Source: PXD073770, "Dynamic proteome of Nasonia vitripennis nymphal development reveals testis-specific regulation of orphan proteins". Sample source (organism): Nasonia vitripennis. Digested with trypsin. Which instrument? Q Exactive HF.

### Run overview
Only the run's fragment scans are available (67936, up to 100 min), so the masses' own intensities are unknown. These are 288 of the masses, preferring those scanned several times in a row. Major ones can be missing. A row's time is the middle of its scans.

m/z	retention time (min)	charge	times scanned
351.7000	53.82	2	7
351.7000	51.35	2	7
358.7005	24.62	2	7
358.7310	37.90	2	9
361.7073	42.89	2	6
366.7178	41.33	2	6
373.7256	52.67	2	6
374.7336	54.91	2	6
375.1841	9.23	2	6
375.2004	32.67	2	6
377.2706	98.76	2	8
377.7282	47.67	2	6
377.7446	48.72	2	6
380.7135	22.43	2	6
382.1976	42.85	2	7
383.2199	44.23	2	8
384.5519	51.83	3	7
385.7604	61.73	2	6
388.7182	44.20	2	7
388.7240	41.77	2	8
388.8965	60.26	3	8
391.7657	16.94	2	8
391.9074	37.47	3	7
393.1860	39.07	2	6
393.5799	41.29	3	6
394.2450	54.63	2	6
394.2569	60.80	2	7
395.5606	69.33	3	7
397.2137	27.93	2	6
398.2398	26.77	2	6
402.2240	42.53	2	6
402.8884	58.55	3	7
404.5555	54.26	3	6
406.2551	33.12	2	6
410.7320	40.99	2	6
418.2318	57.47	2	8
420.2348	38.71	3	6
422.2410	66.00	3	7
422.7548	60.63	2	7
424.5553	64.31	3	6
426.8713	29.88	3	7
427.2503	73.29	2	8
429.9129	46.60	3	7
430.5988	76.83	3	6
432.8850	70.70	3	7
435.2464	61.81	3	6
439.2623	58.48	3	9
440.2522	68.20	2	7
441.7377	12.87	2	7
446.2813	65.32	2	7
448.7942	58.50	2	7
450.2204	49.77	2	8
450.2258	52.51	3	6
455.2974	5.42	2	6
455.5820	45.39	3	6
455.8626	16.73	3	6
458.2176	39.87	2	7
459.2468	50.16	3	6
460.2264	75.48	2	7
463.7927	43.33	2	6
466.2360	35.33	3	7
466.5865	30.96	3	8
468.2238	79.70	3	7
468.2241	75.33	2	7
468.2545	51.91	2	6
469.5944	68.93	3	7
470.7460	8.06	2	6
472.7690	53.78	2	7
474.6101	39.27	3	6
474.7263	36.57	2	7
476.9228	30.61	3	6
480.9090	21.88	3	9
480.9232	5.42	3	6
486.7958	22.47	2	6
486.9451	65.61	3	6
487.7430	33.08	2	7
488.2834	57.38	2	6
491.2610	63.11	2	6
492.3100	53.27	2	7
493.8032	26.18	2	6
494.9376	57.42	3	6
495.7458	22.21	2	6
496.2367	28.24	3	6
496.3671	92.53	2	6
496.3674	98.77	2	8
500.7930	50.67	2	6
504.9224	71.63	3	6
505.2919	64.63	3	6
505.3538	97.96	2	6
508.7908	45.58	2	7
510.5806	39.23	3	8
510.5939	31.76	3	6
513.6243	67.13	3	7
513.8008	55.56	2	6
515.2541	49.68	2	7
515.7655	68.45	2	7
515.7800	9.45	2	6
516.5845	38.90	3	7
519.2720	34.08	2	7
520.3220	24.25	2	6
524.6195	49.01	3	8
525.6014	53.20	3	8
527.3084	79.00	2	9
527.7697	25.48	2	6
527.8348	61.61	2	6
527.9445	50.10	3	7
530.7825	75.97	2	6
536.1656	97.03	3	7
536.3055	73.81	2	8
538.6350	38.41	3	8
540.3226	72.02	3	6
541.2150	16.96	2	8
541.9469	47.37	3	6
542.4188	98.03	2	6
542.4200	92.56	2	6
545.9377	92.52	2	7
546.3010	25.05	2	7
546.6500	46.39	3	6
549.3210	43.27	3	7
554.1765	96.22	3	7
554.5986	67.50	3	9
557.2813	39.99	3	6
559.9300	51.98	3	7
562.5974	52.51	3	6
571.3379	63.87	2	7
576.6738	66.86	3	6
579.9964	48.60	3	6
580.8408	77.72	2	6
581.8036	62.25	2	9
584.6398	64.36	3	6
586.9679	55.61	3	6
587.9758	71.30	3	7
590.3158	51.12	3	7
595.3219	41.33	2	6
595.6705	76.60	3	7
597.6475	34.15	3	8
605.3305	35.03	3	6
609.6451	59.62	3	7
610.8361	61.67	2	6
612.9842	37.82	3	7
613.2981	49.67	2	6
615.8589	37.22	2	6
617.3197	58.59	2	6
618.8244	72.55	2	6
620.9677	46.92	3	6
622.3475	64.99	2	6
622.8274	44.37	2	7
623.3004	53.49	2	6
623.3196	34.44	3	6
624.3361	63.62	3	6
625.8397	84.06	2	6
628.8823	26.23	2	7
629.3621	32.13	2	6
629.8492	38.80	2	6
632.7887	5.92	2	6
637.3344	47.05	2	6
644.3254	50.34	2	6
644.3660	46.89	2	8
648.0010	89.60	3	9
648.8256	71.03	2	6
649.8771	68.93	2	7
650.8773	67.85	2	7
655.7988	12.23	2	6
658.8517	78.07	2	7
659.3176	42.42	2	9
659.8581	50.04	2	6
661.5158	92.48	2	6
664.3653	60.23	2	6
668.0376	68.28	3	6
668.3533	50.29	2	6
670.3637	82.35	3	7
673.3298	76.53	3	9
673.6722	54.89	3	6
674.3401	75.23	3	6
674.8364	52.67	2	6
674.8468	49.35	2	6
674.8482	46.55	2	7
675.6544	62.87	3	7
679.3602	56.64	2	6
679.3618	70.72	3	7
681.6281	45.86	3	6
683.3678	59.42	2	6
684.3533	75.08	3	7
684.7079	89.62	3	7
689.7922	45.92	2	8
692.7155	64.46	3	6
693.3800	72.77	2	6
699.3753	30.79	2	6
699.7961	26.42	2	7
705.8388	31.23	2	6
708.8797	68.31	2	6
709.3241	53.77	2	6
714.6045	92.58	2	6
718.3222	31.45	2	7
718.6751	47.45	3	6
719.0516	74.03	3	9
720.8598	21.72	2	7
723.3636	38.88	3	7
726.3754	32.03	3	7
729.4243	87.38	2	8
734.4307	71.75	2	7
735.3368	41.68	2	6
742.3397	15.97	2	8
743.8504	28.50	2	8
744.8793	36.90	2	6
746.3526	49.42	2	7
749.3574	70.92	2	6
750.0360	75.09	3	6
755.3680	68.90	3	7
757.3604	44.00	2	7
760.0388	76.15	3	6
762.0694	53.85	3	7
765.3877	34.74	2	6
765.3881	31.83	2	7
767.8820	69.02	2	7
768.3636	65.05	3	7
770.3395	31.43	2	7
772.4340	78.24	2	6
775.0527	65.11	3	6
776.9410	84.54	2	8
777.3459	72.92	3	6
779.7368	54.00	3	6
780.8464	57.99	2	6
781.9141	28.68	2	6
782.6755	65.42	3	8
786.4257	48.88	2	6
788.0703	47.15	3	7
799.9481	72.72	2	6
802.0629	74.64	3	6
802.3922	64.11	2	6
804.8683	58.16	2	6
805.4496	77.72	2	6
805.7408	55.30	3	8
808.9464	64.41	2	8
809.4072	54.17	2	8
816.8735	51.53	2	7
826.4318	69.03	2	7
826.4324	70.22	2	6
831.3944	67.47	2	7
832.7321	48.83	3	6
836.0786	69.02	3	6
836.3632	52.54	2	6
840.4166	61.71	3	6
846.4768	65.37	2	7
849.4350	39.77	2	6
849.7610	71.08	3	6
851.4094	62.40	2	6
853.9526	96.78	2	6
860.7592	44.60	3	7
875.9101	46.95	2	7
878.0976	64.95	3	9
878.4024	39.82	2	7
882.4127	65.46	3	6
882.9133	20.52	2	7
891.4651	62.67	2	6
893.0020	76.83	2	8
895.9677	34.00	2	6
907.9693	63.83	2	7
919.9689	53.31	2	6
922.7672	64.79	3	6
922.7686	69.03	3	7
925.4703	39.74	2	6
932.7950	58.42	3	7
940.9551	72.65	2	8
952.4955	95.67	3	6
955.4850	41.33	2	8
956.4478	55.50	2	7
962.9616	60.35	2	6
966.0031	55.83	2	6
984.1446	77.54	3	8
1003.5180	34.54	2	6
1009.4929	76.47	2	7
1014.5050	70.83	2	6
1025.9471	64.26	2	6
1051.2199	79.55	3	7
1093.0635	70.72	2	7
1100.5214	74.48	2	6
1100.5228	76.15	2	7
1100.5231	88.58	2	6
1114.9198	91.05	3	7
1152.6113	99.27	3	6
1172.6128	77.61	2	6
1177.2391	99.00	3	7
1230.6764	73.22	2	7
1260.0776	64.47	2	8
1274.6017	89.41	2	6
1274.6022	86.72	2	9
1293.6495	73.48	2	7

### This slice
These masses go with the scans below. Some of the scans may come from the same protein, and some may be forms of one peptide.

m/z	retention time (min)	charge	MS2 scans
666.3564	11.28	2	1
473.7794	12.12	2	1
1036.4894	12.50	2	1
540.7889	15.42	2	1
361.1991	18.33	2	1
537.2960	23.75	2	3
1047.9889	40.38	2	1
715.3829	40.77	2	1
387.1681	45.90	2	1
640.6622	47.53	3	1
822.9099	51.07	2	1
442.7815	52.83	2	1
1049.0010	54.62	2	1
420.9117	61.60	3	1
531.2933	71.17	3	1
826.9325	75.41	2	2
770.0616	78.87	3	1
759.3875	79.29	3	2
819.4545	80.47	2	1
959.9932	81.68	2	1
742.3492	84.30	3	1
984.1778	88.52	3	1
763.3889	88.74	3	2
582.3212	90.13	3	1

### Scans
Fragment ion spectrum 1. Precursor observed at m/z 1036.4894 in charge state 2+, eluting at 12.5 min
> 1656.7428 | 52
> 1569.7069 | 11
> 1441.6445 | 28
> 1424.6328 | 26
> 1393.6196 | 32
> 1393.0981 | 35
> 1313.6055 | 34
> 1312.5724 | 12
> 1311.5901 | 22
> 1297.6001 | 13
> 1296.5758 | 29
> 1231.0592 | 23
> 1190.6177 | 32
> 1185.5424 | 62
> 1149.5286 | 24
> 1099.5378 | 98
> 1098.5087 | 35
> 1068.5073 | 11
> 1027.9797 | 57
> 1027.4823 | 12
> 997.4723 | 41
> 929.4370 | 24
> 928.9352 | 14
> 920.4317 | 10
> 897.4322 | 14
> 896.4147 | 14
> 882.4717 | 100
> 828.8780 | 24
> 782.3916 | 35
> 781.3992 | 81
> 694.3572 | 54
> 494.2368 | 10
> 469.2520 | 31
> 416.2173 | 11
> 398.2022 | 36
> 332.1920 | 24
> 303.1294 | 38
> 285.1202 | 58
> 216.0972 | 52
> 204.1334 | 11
Suggested sequence: SQSISQQQSTTDSPQHQGK 0.99
From: WH1 domain-containing protein (A0A7M7G7H3)
Ions assigned: y2 204.1334; b2 216.0972; b3-18 285.1202; b3 303.1294; y3 332.1920; b4-18 398.2022; b4 416.2173; y4 469.2520; y6 694.3572; y7 781.3992; y15^2+ 828.8780; y8 896.4147; y17-17^2+ 920.4317; y17^2+ 928.9352; y17^2+ M+1 929.4370; y9 997.4723; prec-18^2+ 1027.4823; prec-17^2+ 1027.9797; y10 1098.5087; y11 1185.5424; y12-17 1296.5758; y12 1313.6055; y13-17 1424.6328; y13 1441.6445; y14 1569.7069; y15 1656.7428

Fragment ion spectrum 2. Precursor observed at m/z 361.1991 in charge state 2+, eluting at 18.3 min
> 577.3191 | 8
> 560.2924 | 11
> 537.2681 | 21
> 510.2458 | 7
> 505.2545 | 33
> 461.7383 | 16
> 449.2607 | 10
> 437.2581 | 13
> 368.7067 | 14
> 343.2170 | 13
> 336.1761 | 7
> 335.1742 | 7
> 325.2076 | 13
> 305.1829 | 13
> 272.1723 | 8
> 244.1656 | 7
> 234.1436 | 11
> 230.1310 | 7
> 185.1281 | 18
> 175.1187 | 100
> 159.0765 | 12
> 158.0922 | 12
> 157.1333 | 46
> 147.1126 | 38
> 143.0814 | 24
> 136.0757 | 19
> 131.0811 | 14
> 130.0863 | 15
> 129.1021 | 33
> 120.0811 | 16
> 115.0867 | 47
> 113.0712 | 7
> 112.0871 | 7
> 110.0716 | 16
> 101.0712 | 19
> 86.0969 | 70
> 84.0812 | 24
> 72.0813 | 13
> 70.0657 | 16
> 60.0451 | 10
Suggested sequence: ALTMASK 0.99
From: WH1 domain-containing protein (A0A7M7G7H3)
Ions assigned: immonium S 60.0451; immonium K-17 84.0812; immonium L/I 86.0969; y1-18 129.1021; y1-17 130.0863; y1 147.1126; a2 157.1333; b2 185.1281; y2 234.1436; y3 305.1829; y5 537.2681

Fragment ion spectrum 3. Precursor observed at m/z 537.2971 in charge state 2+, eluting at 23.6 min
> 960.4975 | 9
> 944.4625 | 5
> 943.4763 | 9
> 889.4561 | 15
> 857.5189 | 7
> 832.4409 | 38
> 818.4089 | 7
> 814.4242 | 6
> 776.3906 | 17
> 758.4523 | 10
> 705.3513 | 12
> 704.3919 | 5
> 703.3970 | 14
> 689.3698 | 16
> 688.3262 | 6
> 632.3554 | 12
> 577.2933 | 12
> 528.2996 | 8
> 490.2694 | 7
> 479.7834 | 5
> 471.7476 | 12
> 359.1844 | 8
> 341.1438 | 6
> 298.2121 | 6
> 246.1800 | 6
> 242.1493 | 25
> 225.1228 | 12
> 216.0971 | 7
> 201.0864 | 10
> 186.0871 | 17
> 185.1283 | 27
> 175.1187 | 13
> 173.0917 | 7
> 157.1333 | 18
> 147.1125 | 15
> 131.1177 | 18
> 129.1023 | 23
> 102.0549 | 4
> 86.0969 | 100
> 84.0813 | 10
Suggested sequence: LALAQSSANAK 0.90 / IQEAGTEVVK 0.05
The fragments do not clearly separate these candidates.
From: WH1 domain-containing protein (A0A7M7G7H3)
Ions assigned for the first candidate: immonium K-17 84.0813; immonium L/I 86.0969; y1-18 129.1023; y1 147.1125; a2 157.1333; b2 185.1283; internal-AN 186.0871; internal-QS 216.0971; b3 298.2121; prec-18^2+ 528.2996; y6 577.2933; y7-17 688.3262; y7 705.3513; y8 776.3906; y10-17 943.4763

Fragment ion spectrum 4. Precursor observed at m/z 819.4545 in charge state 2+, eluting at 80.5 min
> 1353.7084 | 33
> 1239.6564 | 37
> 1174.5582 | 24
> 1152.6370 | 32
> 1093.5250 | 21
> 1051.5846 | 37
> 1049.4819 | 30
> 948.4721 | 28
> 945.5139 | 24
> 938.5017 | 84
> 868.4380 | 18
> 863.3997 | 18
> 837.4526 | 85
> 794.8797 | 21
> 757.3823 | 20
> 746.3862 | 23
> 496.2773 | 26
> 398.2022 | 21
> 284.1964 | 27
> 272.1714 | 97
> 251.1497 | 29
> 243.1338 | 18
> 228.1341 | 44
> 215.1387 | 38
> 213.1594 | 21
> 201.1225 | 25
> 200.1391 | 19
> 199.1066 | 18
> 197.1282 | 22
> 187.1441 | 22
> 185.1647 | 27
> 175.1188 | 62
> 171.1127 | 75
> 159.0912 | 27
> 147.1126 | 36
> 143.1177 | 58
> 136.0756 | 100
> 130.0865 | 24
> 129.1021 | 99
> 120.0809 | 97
Suggested sequence: AVINSTITPLMTFTK with an M+1 precursor 0.99
From: WH1 domain-containing protein (A0A7M7G7H3)
Ions assigned: immonium F 120.0809; y1-18 129.1021; y1-17 130.0865; a2 143.1177; y1 147.1126; b2 171.1127; internal-VI-28 185.1647; internal-TI-28 187.1441; internal-TI-18 197.1282; internal-TP 199.1066; internal-IN-28 200.1391; internal-VI 213.1594; internal-TI 215.1387; internal-IN 228.1341; b3 284.1964; y4 496.2773; y7 837.4526; y8 938.5017; y9 1051.5846; y10 1152.6370; y11 1239.6564; y12 1353.7084

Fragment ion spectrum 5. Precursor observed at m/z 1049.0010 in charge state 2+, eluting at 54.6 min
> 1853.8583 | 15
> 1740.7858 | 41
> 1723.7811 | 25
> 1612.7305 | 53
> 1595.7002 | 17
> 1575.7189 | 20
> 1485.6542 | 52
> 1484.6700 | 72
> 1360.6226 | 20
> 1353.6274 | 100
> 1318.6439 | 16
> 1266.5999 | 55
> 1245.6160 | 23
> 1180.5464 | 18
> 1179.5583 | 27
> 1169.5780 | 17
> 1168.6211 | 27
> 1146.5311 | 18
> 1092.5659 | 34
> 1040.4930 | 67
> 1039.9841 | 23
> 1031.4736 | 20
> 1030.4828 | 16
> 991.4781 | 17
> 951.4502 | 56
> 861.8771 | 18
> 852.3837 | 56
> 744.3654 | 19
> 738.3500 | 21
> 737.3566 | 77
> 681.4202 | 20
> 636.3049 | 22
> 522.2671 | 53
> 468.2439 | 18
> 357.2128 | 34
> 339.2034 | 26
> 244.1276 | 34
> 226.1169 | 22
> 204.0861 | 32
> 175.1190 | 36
Suggested sequence: DKIQQMSSEVVDTNPYSR 0.99
From: Ubiquitin-like modifier-activating enzyme 5 (100116228, A0A7M7IU94)
Ions assigned: y1 175.1190; b2-18 226.1169; b2 244.1276; b3-18 339.2034; b3 357.2128; b4-17 468.2439; y4 522.2671; y5 636.3049; y6 737.3566; b6 744.3654; y7 852.3837; y15-18^2+ 861.8771; y8 951.4502; y17^2+ 991.4781; prec-18^2+ 1039.9841; prec-17^2+ 1040.4930; b10 1146.5311; y10 1179.5583; b11 1245.6160; y11 1266.5999; y12 1353.6274; b12 1360.6226; y13 1484.6700; b14 1575.7189; y14-17 1595.7002; y14 1612.7305; y15-17 1723.7811; y15 1740.7858; y16 1853.8583

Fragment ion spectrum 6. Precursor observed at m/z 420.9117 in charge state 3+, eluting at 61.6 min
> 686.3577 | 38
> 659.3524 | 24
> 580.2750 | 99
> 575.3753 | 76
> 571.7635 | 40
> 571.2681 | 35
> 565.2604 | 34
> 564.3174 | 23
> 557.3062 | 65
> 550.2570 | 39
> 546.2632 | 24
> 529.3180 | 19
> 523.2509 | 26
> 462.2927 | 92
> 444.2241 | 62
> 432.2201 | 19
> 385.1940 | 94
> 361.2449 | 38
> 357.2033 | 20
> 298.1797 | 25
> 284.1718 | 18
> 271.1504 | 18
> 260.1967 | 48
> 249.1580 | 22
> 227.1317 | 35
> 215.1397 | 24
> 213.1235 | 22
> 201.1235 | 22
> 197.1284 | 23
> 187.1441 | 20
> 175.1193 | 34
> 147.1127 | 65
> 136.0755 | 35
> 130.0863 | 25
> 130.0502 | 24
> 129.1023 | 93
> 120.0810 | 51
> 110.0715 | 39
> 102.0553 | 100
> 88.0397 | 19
Suggested sequence: KWEIELTTLK 0.99
From: WH1 domain-containing protein (A0A7M7G7H3)
Ions assigned: immonium E 102.0553; y1-18 129.1023; y1-17 130.0863; y1 147.1127; y2 260.1967; y3 361.2449; b3 444.2241; y4 462.2927; b4 557.3062; y5 575.3753

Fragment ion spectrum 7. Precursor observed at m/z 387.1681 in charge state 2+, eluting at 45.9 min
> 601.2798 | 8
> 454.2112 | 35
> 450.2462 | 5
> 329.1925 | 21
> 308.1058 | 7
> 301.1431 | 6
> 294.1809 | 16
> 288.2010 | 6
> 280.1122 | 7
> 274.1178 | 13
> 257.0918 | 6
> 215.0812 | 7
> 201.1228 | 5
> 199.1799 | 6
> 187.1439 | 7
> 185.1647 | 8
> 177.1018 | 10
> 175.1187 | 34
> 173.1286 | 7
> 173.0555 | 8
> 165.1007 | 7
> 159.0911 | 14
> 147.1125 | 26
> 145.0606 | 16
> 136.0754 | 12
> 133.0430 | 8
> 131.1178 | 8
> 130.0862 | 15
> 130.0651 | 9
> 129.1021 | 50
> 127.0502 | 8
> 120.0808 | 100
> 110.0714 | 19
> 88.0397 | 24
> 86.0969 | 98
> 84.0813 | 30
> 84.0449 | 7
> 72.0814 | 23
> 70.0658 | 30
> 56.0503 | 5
Suggested sequence: none found

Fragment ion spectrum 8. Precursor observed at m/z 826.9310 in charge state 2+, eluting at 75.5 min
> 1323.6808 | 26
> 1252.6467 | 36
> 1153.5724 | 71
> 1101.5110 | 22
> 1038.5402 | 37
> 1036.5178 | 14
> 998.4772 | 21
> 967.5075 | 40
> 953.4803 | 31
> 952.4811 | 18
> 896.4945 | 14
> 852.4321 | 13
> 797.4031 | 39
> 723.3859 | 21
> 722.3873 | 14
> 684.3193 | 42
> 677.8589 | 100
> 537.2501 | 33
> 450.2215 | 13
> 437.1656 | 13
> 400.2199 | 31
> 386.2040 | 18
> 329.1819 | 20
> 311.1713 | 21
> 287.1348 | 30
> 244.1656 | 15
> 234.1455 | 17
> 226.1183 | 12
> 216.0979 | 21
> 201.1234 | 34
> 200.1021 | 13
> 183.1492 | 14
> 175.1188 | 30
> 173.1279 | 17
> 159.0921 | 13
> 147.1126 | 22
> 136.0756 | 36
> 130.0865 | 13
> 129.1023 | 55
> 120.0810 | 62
Suggested sequence: no peptide assigned
A peptide near this m/z would explain some peaks: ISQAVDAGIIFSTDSK/2 at m/z 826.43, with y1 147.1126; b2 201.1234; y2 234.1455; b3 329.1819; b4 400.2199; y4 450.2215; y5 537.2501; y6 684.3193; y7 797.4031; y9 967.5075; y10 1038.5402; y11 1153.5724; y12 1252.6467; y13 1323.6808

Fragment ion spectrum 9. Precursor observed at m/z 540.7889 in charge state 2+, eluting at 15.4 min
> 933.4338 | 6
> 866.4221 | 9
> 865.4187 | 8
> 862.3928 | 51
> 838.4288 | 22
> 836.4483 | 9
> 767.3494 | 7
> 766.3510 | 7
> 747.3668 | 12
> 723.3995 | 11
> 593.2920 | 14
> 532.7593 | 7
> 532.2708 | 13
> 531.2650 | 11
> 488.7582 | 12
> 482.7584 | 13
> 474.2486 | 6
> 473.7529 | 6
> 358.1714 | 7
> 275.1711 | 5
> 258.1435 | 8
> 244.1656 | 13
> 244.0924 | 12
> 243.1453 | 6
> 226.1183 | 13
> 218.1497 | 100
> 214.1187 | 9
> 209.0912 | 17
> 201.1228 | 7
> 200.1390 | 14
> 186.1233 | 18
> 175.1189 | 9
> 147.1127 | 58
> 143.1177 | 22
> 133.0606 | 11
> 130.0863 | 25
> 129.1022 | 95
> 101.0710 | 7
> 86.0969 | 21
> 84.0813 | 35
Suggested sequence: NKDYATLQK 0.99
From: WH1 domain-containing protein (A0A7M7G7H3)
Ions assigned: immonium K-17 84.0813; immonium L/I 86.0969; immonium Q 101.0710; y1-18 129.1022; y1-17 130.0863; y1 147.1127; b2-17 226.1183; b2 243.1453; y2-17 258.1435; y2 275.1711; b3 358.1714; prec-17^2+ 532.2708; y6 723.3995; y7 838.4288

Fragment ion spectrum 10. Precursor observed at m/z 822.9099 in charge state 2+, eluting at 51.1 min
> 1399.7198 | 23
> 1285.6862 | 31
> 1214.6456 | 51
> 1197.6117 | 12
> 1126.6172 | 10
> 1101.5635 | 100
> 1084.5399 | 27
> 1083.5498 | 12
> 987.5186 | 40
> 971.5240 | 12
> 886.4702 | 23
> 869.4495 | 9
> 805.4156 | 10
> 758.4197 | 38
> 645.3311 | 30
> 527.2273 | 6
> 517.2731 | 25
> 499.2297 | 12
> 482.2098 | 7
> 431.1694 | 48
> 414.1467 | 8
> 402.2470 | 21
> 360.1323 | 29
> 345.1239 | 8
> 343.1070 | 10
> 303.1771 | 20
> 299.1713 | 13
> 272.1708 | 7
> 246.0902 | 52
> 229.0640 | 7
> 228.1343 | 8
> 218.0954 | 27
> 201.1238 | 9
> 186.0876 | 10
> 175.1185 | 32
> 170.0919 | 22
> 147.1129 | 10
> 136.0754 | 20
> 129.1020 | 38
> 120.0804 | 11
Suggested sequence: NMNALNTQLQDVQR 0.99
From: Vesicle-trafficking protein SEC22b-B (A0A7M6ULK2)
Ions assigned: y1 175.1185; internal-NA 186.0876; a2 218.0954; internal-LN 228.1343; b2-17 229.0640; b2 246.0902; internal-NAL 299.1713; y2 303.1771; b3-17 343.1070; b3 360.1323; y3 402.2470; b4-17 414.1467; b4 431.1694; y4 517.2731; b5-17 527.2273; y5 645.3311; y6 758.4197; y7-17 869.4495; y7 886.4702; y8 987.5186; y9-18 1083.5498; y9-17 1084.5399; y9 1101.5635; y10-17 1197.6117; y10 1214.6456; y11 1285.6862; y12 1399.7198

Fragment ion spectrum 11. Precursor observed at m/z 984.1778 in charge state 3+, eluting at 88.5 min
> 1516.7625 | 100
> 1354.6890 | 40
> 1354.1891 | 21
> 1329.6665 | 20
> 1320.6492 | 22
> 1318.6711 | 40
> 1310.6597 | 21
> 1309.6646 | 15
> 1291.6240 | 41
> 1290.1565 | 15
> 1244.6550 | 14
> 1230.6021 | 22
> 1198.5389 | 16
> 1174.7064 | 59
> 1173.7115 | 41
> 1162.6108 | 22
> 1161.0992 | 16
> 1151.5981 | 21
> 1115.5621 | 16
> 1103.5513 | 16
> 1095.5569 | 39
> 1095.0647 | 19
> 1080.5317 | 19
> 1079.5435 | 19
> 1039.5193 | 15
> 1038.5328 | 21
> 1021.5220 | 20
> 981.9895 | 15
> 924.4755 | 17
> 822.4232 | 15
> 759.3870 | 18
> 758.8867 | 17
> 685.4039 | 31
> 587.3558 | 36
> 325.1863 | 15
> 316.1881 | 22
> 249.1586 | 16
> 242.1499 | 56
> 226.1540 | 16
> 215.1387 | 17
Suggested sequence: no reliable match

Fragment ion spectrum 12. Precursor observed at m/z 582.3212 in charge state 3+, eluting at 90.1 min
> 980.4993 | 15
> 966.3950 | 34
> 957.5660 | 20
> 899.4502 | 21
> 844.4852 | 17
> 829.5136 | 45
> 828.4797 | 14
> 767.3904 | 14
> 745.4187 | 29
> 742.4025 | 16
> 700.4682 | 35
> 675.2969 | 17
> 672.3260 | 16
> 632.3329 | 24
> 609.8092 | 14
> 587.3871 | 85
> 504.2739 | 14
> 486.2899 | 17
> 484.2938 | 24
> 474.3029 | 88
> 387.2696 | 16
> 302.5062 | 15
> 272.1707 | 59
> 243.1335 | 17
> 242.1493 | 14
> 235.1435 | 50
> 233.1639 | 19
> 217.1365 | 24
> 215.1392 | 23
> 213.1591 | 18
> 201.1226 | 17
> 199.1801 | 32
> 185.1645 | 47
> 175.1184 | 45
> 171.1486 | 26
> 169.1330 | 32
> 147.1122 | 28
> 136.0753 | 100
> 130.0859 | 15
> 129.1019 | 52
Suggested sequence: LMTAEELQELLSLVR 0.99
From: TBC1 domain family member 9 (A0A7M7Q2N9)
Ions assigned: y1 175.1184; a2 217.1365; y3 387.2696; y4 474.3029; y5 587.3871; b6 675.2969; y6 700.4682; y13-17^2+ 742.4025; y7 829.5136; y8 957.5660

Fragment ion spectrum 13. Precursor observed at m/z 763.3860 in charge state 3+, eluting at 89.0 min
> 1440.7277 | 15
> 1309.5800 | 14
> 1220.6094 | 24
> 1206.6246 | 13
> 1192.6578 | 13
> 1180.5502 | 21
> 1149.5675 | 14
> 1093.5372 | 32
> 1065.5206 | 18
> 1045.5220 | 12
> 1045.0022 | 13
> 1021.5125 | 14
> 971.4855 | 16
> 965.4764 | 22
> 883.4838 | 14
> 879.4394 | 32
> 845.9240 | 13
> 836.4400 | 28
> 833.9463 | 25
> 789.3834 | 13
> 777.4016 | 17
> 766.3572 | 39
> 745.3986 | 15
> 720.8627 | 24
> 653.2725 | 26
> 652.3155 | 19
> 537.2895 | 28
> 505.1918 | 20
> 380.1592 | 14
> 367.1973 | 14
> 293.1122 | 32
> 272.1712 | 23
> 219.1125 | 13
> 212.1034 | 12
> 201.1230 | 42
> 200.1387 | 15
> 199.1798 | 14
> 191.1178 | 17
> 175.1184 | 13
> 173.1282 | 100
Suggested sequence: TVFSYLEDIAQEFHIQYGK 0.90
From: Vesicle-trafficking protein SEC22b-B (A0A7M6ULK2)
Ions assigned: a2 173.1282; b2 201.1230; y3 367.1973; y6 745.3986; y13^2+ 789.3834; y14^2+ 845.9240; y8 1021.5125; y9 1149.5675; y10 1220.6094
Likely interfering peptide: AFEDWLLSEMMR/2 at m/z 764.35, with y1 175.1184; b2 219.1125; y5 653.2725; y6 766.3572; y7 879.4394; y8 1065.5206; y9 1180.5502

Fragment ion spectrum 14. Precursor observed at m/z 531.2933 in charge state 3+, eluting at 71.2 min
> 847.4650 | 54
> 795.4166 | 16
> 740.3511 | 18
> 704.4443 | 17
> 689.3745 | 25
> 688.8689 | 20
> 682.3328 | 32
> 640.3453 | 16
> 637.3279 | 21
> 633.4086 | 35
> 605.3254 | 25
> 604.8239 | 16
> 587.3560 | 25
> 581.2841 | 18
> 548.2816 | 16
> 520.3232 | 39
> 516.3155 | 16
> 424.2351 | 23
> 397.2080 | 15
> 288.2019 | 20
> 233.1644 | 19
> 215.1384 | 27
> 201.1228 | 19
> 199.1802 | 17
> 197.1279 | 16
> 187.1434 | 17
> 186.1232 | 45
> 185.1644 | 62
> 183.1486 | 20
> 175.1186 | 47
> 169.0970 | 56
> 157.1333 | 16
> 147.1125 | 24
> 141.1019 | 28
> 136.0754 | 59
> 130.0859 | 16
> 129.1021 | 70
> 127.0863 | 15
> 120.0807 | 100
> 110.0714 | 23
Suggested sequence: VDAKPDNFALFVVR with an M+1 precursor 0.90
From: Ras association domain-containing protein 2 (100119694, A0A7M7LLX5)
Ions assigned: immonium F 120.0807; y1 175.1186; b4-17 397.2080; y4 520.3232; y5 633.4086; y6 704.4443; b7 740.3511

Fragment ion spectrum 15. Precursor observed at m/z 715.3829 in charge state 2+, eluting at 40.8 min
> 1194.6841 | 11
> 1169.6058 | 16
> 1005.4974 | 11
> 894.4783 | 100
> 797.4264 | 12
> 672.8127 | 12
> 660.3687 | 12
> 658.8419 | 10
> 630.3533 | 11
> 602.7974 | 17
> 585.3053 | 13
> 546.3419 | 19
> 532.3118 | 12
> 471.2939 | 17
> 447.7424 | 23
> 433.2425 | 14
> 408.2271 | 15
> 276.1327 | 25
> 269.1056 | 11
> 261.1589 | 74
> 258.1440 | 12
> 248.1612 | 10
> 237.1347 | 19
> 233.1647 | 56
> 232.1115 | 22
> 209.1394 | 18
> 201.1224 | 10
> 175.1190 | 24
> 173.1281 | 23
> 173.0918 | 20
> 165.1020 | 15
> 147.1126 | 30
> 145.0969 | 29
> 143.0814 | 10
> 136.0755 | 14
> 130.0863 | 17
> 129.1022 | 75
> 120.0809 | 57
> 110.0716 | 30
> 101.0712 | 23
Suggested sequence: LFFQPHQVGQTK 0.99
From: Ubiquitin-like modifier-activating enzyme 5 (100116228, A0A7M7IU94)
Ions assigned: immonium Q 101.0712; immonium H 110.0716; immonium F 120.0809; y1-18 129.1022; y1-17 130.0863; y1 147.1126; a2 233.1647; y2 248.1612; b2 261.1589; internal-FQ 276.1327; b3 408.2271; y4 433.2425; y8^2+ 447.7424; y5 532.3118; y10^2+ 585.3053; y11^2+ 658.8419; y6 660.3687; y7 797.4264; y8 894.4783; y9-17 1005.4974; y10 1169.6058

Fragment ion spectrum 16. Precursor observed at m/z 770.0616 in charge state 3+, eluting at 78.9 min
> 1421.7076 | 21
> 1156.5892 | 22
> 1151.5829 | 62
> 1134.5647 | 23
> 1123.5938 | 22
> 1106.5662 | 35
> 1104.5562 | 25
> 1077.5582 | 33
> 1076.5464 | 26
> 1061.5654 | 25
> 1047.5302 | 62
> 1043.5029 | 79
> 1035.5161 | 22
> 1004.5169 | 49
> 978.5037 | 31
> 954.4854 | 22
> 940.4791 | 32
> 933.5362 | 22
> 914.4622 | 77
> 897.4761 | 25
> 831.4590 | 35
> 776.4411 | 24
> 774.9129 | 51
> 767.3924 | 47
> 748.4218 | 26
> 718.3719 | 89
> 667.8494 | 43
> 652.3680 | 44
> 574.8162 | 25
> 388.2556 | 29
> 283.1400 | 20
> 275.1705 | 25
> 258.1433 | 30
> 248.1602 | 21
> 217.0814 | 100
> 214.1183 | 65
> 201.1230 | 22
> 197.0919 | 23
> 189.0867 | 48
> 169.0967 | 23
Suggested sequence: VNSVTRPYSFIEFDTYLQK with an M+1 precursor 0.99
From: Vesicle-trafficking protein SEC22b-B (A0A7M6ULK2)
Ions assigned: internal-DT-28 189.0867; b2-17 197.0919; internal-VT 201.1230; b2 214.1183; internal-DT 217.0814; y2-17 258.1433; y2 275.1705; b3-18 283.1400; y3 388.2556; y5 652.3680; y6 767.3924; y7 914.4622; y15^2+ 954.4854; b9 1004.5169; y8 1043.5029; y17^2+ 1047.5302; y18^2+ 1104.5562; a10 1123.5938; b10-17 1134.5647; b10 1151.5829; y9 1156.5892

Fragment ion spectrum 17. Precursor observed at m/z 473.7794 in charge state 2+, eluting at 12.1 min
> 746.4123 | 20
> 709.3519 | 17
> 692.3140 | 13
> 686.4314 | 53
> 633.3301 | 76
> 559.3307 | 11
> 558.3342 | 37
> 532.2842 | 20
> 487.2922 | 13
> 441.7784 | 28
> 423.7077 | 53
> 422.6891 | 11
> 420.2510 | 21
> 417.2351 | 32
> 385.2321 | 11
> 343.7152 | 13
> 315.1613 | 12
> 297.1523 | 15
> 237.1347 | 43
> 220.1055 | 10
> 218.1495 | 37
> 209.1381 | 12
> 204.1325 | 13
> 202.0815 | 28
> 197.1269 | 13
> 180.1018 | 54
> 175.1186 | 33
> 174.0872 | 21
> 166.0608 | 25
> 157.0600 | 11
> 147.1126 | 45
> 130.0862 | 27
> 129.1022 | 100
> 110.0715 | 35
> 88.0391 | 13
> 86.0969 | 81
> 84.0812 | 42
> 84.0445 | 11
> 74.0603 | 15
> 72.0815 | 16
Suggested sequence: no reliable match

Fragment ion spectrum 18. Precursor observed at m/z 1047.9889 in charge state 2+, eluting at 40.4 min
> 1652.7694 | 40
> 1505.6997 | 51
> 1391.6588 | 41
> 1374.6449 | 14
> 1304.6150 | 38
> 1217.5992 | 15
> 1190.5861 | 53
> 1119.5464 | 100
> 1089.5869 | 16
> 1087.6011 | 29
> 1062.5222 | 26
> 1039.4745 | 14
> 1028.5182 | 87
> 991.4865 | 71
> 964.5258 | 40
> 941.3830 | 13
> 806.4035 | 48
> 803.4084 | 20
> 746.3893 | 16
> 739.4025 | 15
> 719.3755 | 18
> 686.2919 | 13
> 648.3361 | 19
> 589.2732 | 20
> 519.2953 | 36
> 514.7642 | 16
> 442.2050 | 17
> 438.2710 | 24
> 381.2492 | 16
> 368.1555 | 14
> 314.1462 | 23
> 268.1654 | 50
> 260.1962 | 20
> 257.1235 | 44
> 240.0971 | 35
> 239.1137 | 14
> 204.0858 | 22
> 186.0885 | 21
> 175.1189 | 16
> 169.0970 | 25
Suggested sequence: GQQQFNSNAGAGQSAEMQLK with an M+1 precursor 0.99
From: WH1 domain-containing protein (A0A7M7G7H3)
Ions assigned: b2 186.0885; internal-QQ 257.1235; y2 260.1962; b3 314.1462; b4 442.2050; y4 519.2953; b5 589.2732; y5 648.3361; b6-17 686.2919; y6 719.3755; y7 806.4035; y9 991.4865; y10 1062.5222; y11 1119.5464; y12 1190.5861; y13 1304.6150; y14 1391.6588; y15 1505.6997; y16 1652.7694

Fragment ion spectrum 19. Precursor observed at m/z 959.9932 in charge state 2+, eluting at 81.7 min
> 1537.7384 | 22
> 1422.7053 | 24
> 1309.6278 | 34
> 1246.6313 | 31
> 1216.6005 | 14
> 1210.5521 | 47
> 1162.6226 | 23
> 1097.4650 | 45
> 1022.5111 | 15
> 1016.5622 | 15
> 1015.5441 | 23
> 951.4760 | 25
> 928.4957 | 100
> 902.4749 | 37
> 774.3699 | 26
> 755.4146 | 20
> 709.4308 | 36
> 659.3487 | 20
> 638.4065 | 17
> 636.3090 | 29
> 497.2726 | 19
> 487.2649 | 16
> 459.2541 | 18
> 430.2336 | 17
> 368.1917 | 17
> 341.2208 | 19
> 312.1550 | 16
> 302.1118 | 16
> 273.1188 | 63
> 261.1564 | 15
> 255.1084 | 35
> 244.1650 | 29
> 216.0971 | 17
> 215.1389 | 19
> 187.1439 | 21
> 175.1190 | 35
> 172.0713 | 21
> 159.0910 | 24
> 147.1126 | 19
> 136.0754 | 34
Suggested sequence: KGPVDLVLSC[Carbamidomethyl]VDNFEAR 0.90
From: Ubiquitin-like modifier-activating enzyme 5 (100116228, A0A7M7IU94)
Ions assigned: y1 175.1190; internal-PVD 312.1550; b5 497.2726; y5 636.3090; b7 709.4308; prec-17^2+ 951.4760; y9 1097.4650; y10 1210.5521; y11 1309.6278; y12 1422.7053; y13 1537.7384

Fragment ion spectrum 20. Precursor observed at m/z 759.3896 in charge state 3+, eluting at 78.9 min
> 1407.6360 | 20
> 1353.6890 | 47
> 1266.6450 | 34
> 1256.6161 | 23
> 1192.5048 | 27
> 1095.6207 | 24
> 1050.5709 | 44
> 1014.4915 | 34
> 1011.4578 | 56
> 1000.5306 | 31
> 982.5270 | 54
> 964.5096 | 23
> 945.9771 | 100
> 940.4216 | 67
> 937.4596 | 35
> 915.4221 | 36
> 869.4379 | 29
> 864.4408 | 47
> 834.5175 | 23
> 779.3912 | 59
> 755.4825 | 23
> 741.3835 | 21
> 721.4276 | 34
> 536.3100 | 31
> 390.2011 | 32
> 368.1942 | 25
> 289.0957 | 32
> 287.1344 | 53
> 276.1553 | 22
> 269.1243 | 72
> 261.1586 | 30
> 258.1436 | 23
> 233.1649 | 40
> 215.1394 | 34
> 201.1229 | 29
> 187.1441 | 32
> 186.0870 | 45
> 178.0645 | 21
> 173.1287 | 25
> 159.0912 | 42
Suggested sequence: ANTVYGLGFSSESELGKFIEK 0.99
From: WH1 domain-containing protein (A0A7M7G7H3)
Ions assigned: internal-TV-28 173.1287; b2 186.0870; internal-TV 201.1229; internal-FI-28 233.1649; y2-18 258.1436; internal-FI 261.1586; b3-18 269.1243; y2 276.1553; b3 287.1344; b4-18 368.1942; internal-FIE 390.2011; y4 536.3100; y6 721.4276; y14^2+ 779.3912; y7 834.5175; y16^2+ 864.4408; y17-17^2+ 937.4596; y17^2+ 945.9771; y9 1050.5709; y11 1266.6450; y12 1353.6890

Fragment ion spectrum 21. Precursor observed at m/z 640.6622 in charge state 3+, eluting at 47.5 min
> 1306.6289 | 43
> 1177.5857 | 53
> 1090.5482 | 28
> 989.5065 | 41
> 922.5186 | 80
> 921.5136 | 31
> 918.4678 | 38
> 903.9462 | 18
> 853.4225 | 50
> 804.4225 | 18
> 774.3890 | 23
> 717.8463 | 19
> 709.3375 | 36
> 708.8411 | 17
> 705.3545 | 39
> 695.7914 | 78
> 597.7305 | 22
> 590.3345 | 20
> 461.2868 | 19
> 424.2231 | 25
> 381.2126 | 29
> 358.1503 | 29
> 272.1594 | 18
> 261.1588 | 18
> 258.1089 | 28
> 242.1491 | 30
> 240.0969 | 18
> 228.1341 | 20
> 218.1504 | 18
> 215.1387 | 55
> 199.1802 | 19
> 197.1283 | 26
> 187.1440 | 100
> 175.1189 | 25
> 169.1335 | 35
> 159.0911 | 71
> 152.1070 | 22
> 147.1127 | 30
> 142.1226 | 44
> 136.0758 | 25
Suggested sequence: LTSALQESTANVDEWKK 0.99
From: WH1 domain-containing protein (A0A7M7G7H3)
Ions assigned: y1 147.1127; immonium W 159.0911; a2 187.1440; b2-18 197.1283; b2 215.1387; internal-QE-18 240.0969; internal-LQ 242.1491; internal-QE 258.1089; internal-SAL 272.1594; y3 461.2868; y4 590.3345; y5 705.3545; y12-18^2+ 708.8411; y12-17^2+ 709.3375; y12^2+ 717.8463; y13^2+ 774.3890; y6 804.4225; y15^2+ 853.4225; y16^2+ 903.9462; y7 918.4678; y8 989.5065; y9 1090.5482; y10 1177.5857; y11 1306.6289

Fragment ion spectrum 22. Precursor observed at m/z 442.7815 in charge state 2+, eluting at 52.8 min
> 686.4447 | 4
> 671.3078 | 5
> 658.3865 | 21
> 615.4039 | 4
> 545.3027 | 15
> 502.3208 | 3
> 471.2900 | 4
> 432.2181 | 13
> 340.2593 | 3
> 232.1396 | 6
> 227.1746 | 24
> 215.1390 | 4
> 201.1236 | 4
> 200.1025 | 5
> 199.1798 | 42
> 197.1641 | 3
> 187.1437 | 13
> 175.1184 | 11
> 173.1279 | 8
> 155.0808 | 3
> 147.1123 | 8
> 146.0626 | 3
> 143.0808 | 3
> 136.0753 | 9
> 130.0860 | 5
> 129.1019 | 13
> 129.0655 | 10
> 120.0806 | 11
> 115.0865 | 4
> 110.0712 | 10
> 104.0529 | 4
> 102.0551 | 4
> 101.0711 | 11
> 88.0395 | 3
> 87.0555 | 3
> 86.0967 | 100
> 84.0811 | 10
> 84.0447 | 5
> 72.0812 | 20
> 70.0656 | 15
Suggested sequence: no reliable match

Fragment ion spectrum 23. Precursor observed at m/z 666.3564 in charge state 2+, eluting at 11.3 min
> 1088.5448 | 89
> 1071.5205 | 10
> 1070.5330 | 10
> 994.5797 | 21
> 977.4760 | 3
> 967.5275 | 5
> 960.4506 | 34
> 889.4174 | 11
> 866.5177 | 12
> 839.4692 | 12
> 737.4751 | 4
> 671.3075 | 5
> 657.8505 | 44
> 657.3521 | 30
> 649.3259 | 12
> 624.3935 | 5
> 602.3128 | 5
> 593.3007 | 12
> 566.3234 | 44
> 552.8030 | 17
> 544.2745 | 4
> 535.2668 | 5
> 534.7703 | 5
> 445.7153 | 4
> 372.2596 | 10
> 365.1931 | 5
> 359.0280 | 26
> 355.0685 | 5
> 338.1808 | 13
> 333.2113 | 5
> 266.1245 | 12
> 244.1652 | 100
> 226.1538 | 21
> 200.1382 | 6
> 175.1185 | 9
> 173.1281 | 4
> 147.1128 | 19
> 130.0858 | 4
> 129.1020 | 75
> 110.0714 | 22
Suggested sequence: QRQEEFAAKPK 0.99
From: Ubiquitin-like modifier-activating enzyme 5 (100116228, A0A7M7IU94)
Ions assigned: y1-18 129.1020; y1-17 130.0858; y1 147.1128; internal-AK 200.1382; y2-18 226.1538; y2 244.1652; y3 372.2596; b10^2+ 593.3007; prec-18^2+ 657.3521; prec-18^2+ M+1 657.8505; b5 671.3075; b7 889.4174; b8 960.4506; b9-18 1070.5330; b9-17 1071.5205; b9 1088.5448

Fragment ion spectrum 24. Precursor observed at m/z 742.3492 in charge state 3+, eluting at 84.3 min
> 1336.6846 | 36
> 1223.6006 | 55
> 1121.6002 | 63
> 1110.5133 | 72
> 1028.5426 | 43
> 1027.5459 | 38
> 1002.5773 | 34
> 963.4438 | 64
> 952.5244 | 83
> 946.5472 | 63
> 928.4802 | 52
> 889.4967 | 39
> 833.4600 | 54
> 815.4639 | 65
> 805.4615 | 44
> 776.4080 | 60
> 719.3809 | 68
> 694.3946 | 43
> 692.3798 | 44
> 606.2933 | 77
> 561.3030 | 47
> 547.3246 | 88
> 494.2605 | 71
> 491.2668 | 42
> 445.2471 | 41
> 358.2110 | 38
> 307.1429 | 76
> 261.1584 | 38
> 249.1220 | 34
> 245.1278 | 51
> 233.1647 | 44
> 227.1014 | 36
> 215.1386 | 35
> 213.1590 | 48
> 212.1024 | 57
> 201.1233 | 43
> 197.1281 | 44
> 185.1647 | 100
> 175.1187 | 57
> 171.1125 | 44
Suggested sequence: not identified
A peptide near this m/z would explain some peaks: LGPNSGLHIIIFDEIDAIC[Carbamidomethyl]K/3 at m/z 742.39, with b2 171.1125; y2 307.1429; y4 491.2668; y5 606.2933; y6 719.3809; b8 776.4080; y8 963.4438; b10 1002.5773; y9 1110.5133; y10 1223.6006; y11 1336.6846

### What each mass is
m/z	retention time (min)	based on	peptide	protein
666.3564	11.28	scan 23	QRQEEFAAKPK	Ubiquitin-like modifier-activating enzyme 5 (A0A7M7IU94)
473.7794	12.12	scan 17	unassigned	-
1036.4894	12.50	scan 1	SQSISQQQSTTDSPQHQGK	WH1 domain-containing protein (A0A7M7G7H3)
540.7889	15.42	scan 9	NKDYATLQK	WH1 domain-containing protein (A0A7M7G7H3)
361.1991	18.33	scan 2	ALTMASK	WH1 domain-containing protein (A0A7M7G7H3)
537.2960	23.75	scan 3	LALAQSSANAK	WH1 domain-containing protein (A0A7M7G7H3)
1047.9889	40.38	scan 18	GQQQFNSNAGAGQSAEMQLK with an M+1 precursor	WH1 domain-containing protein (A0A7M7G7H3)
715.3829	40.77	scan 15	LFFQPHQVGQTK	Ubiquitin-like modifier-activating enzyme 5 (A0A7M7IU94)
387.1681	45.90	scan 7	unassigned	-
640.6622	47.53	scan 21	LTSALQESTANVDEWKK	WH1 domain-containing protein (A0A7M7G7H3)
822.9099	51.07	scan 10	NMNALNTQLQDVQR	Vesicle-trafficking protein SEC22b-B (A0A7M6ULK2)
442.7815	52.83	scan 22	unassigned	-
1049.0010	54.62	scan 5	DKIQQMSSEVVDTNPYSR	Ubiquitin-like modifier-activating enzyme 5 (A0A7M7IU94)
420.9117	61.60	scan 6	KWEIELTTLK	WH1 domain-containing protein (A0A7M7G7H3)
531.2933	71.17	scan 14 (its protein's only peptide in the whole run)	VDAKPDNFALFVVR with an M+1 precursor	Ras association domain-containing protein 2 (A0A7M7LLX5) (rests on one peptide)
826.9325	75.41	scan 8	unassigned	-
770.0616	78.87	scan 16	VNSVTRPYSFIEFDTYLQK with an M+1 precursor	Vesicle-trafficking protein SEC22b-B (A0A7M6ULK2)
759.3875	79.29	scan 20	ANTVYGLGFSSESELGKFIEK	WH1 domain-containing protein (A0A7M7G7H3)
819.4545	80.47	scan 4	AVINSTITPLMTFTK with an M+1 precursor	WH1 domain-containing protein (A0A7M7G7H3)
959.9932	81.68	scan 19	KGPVDLVLSC[Carbamidomethyl]VDNFEAR	Ubiquitin-like modifier-activating enzyme 5 (A0A7M7IU94)
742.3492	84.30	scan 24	unassigned	-
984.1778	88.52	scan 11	unassigned	-
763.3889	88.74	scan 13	TVFSYLEDIAQEFHIQYGK	Vesicle-trafficking protein SEC22b-B (A0A7M6ULK2)
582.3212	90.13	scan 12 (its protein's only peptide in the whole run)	LMTAEELQELLSLVR	TBC1 domain family member 9 (A0A7M7Q2N9) (rests on one peptide)

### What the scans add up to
- Scans 1, 2, 3, 4, 6, 9, 18, 20 and 21: 9 peptides of WH1 domain-containing protein (A0A7M7G7H3). These scans cover residues 63-77, 90-110, 216-254, 262-282, 288-304 and 356-371 of its 428 residues.
- Scans 5, 15, 19 and 23: 4 peptides of Ubiquitin-like modifier-activating enzyme 5 (100116228, A0A7M7IU94). These scans cover residues 29-46, 107-118, 162-178 and 300-310 of its 387 residues.
- Scans 10, 13 and 16: 3 peptides of Vesicle-trafficking protein SEC22b-B (A0A7M6ULK2). These scans cover residues 83-101, 103-121 and 134-147 of its 213 residues.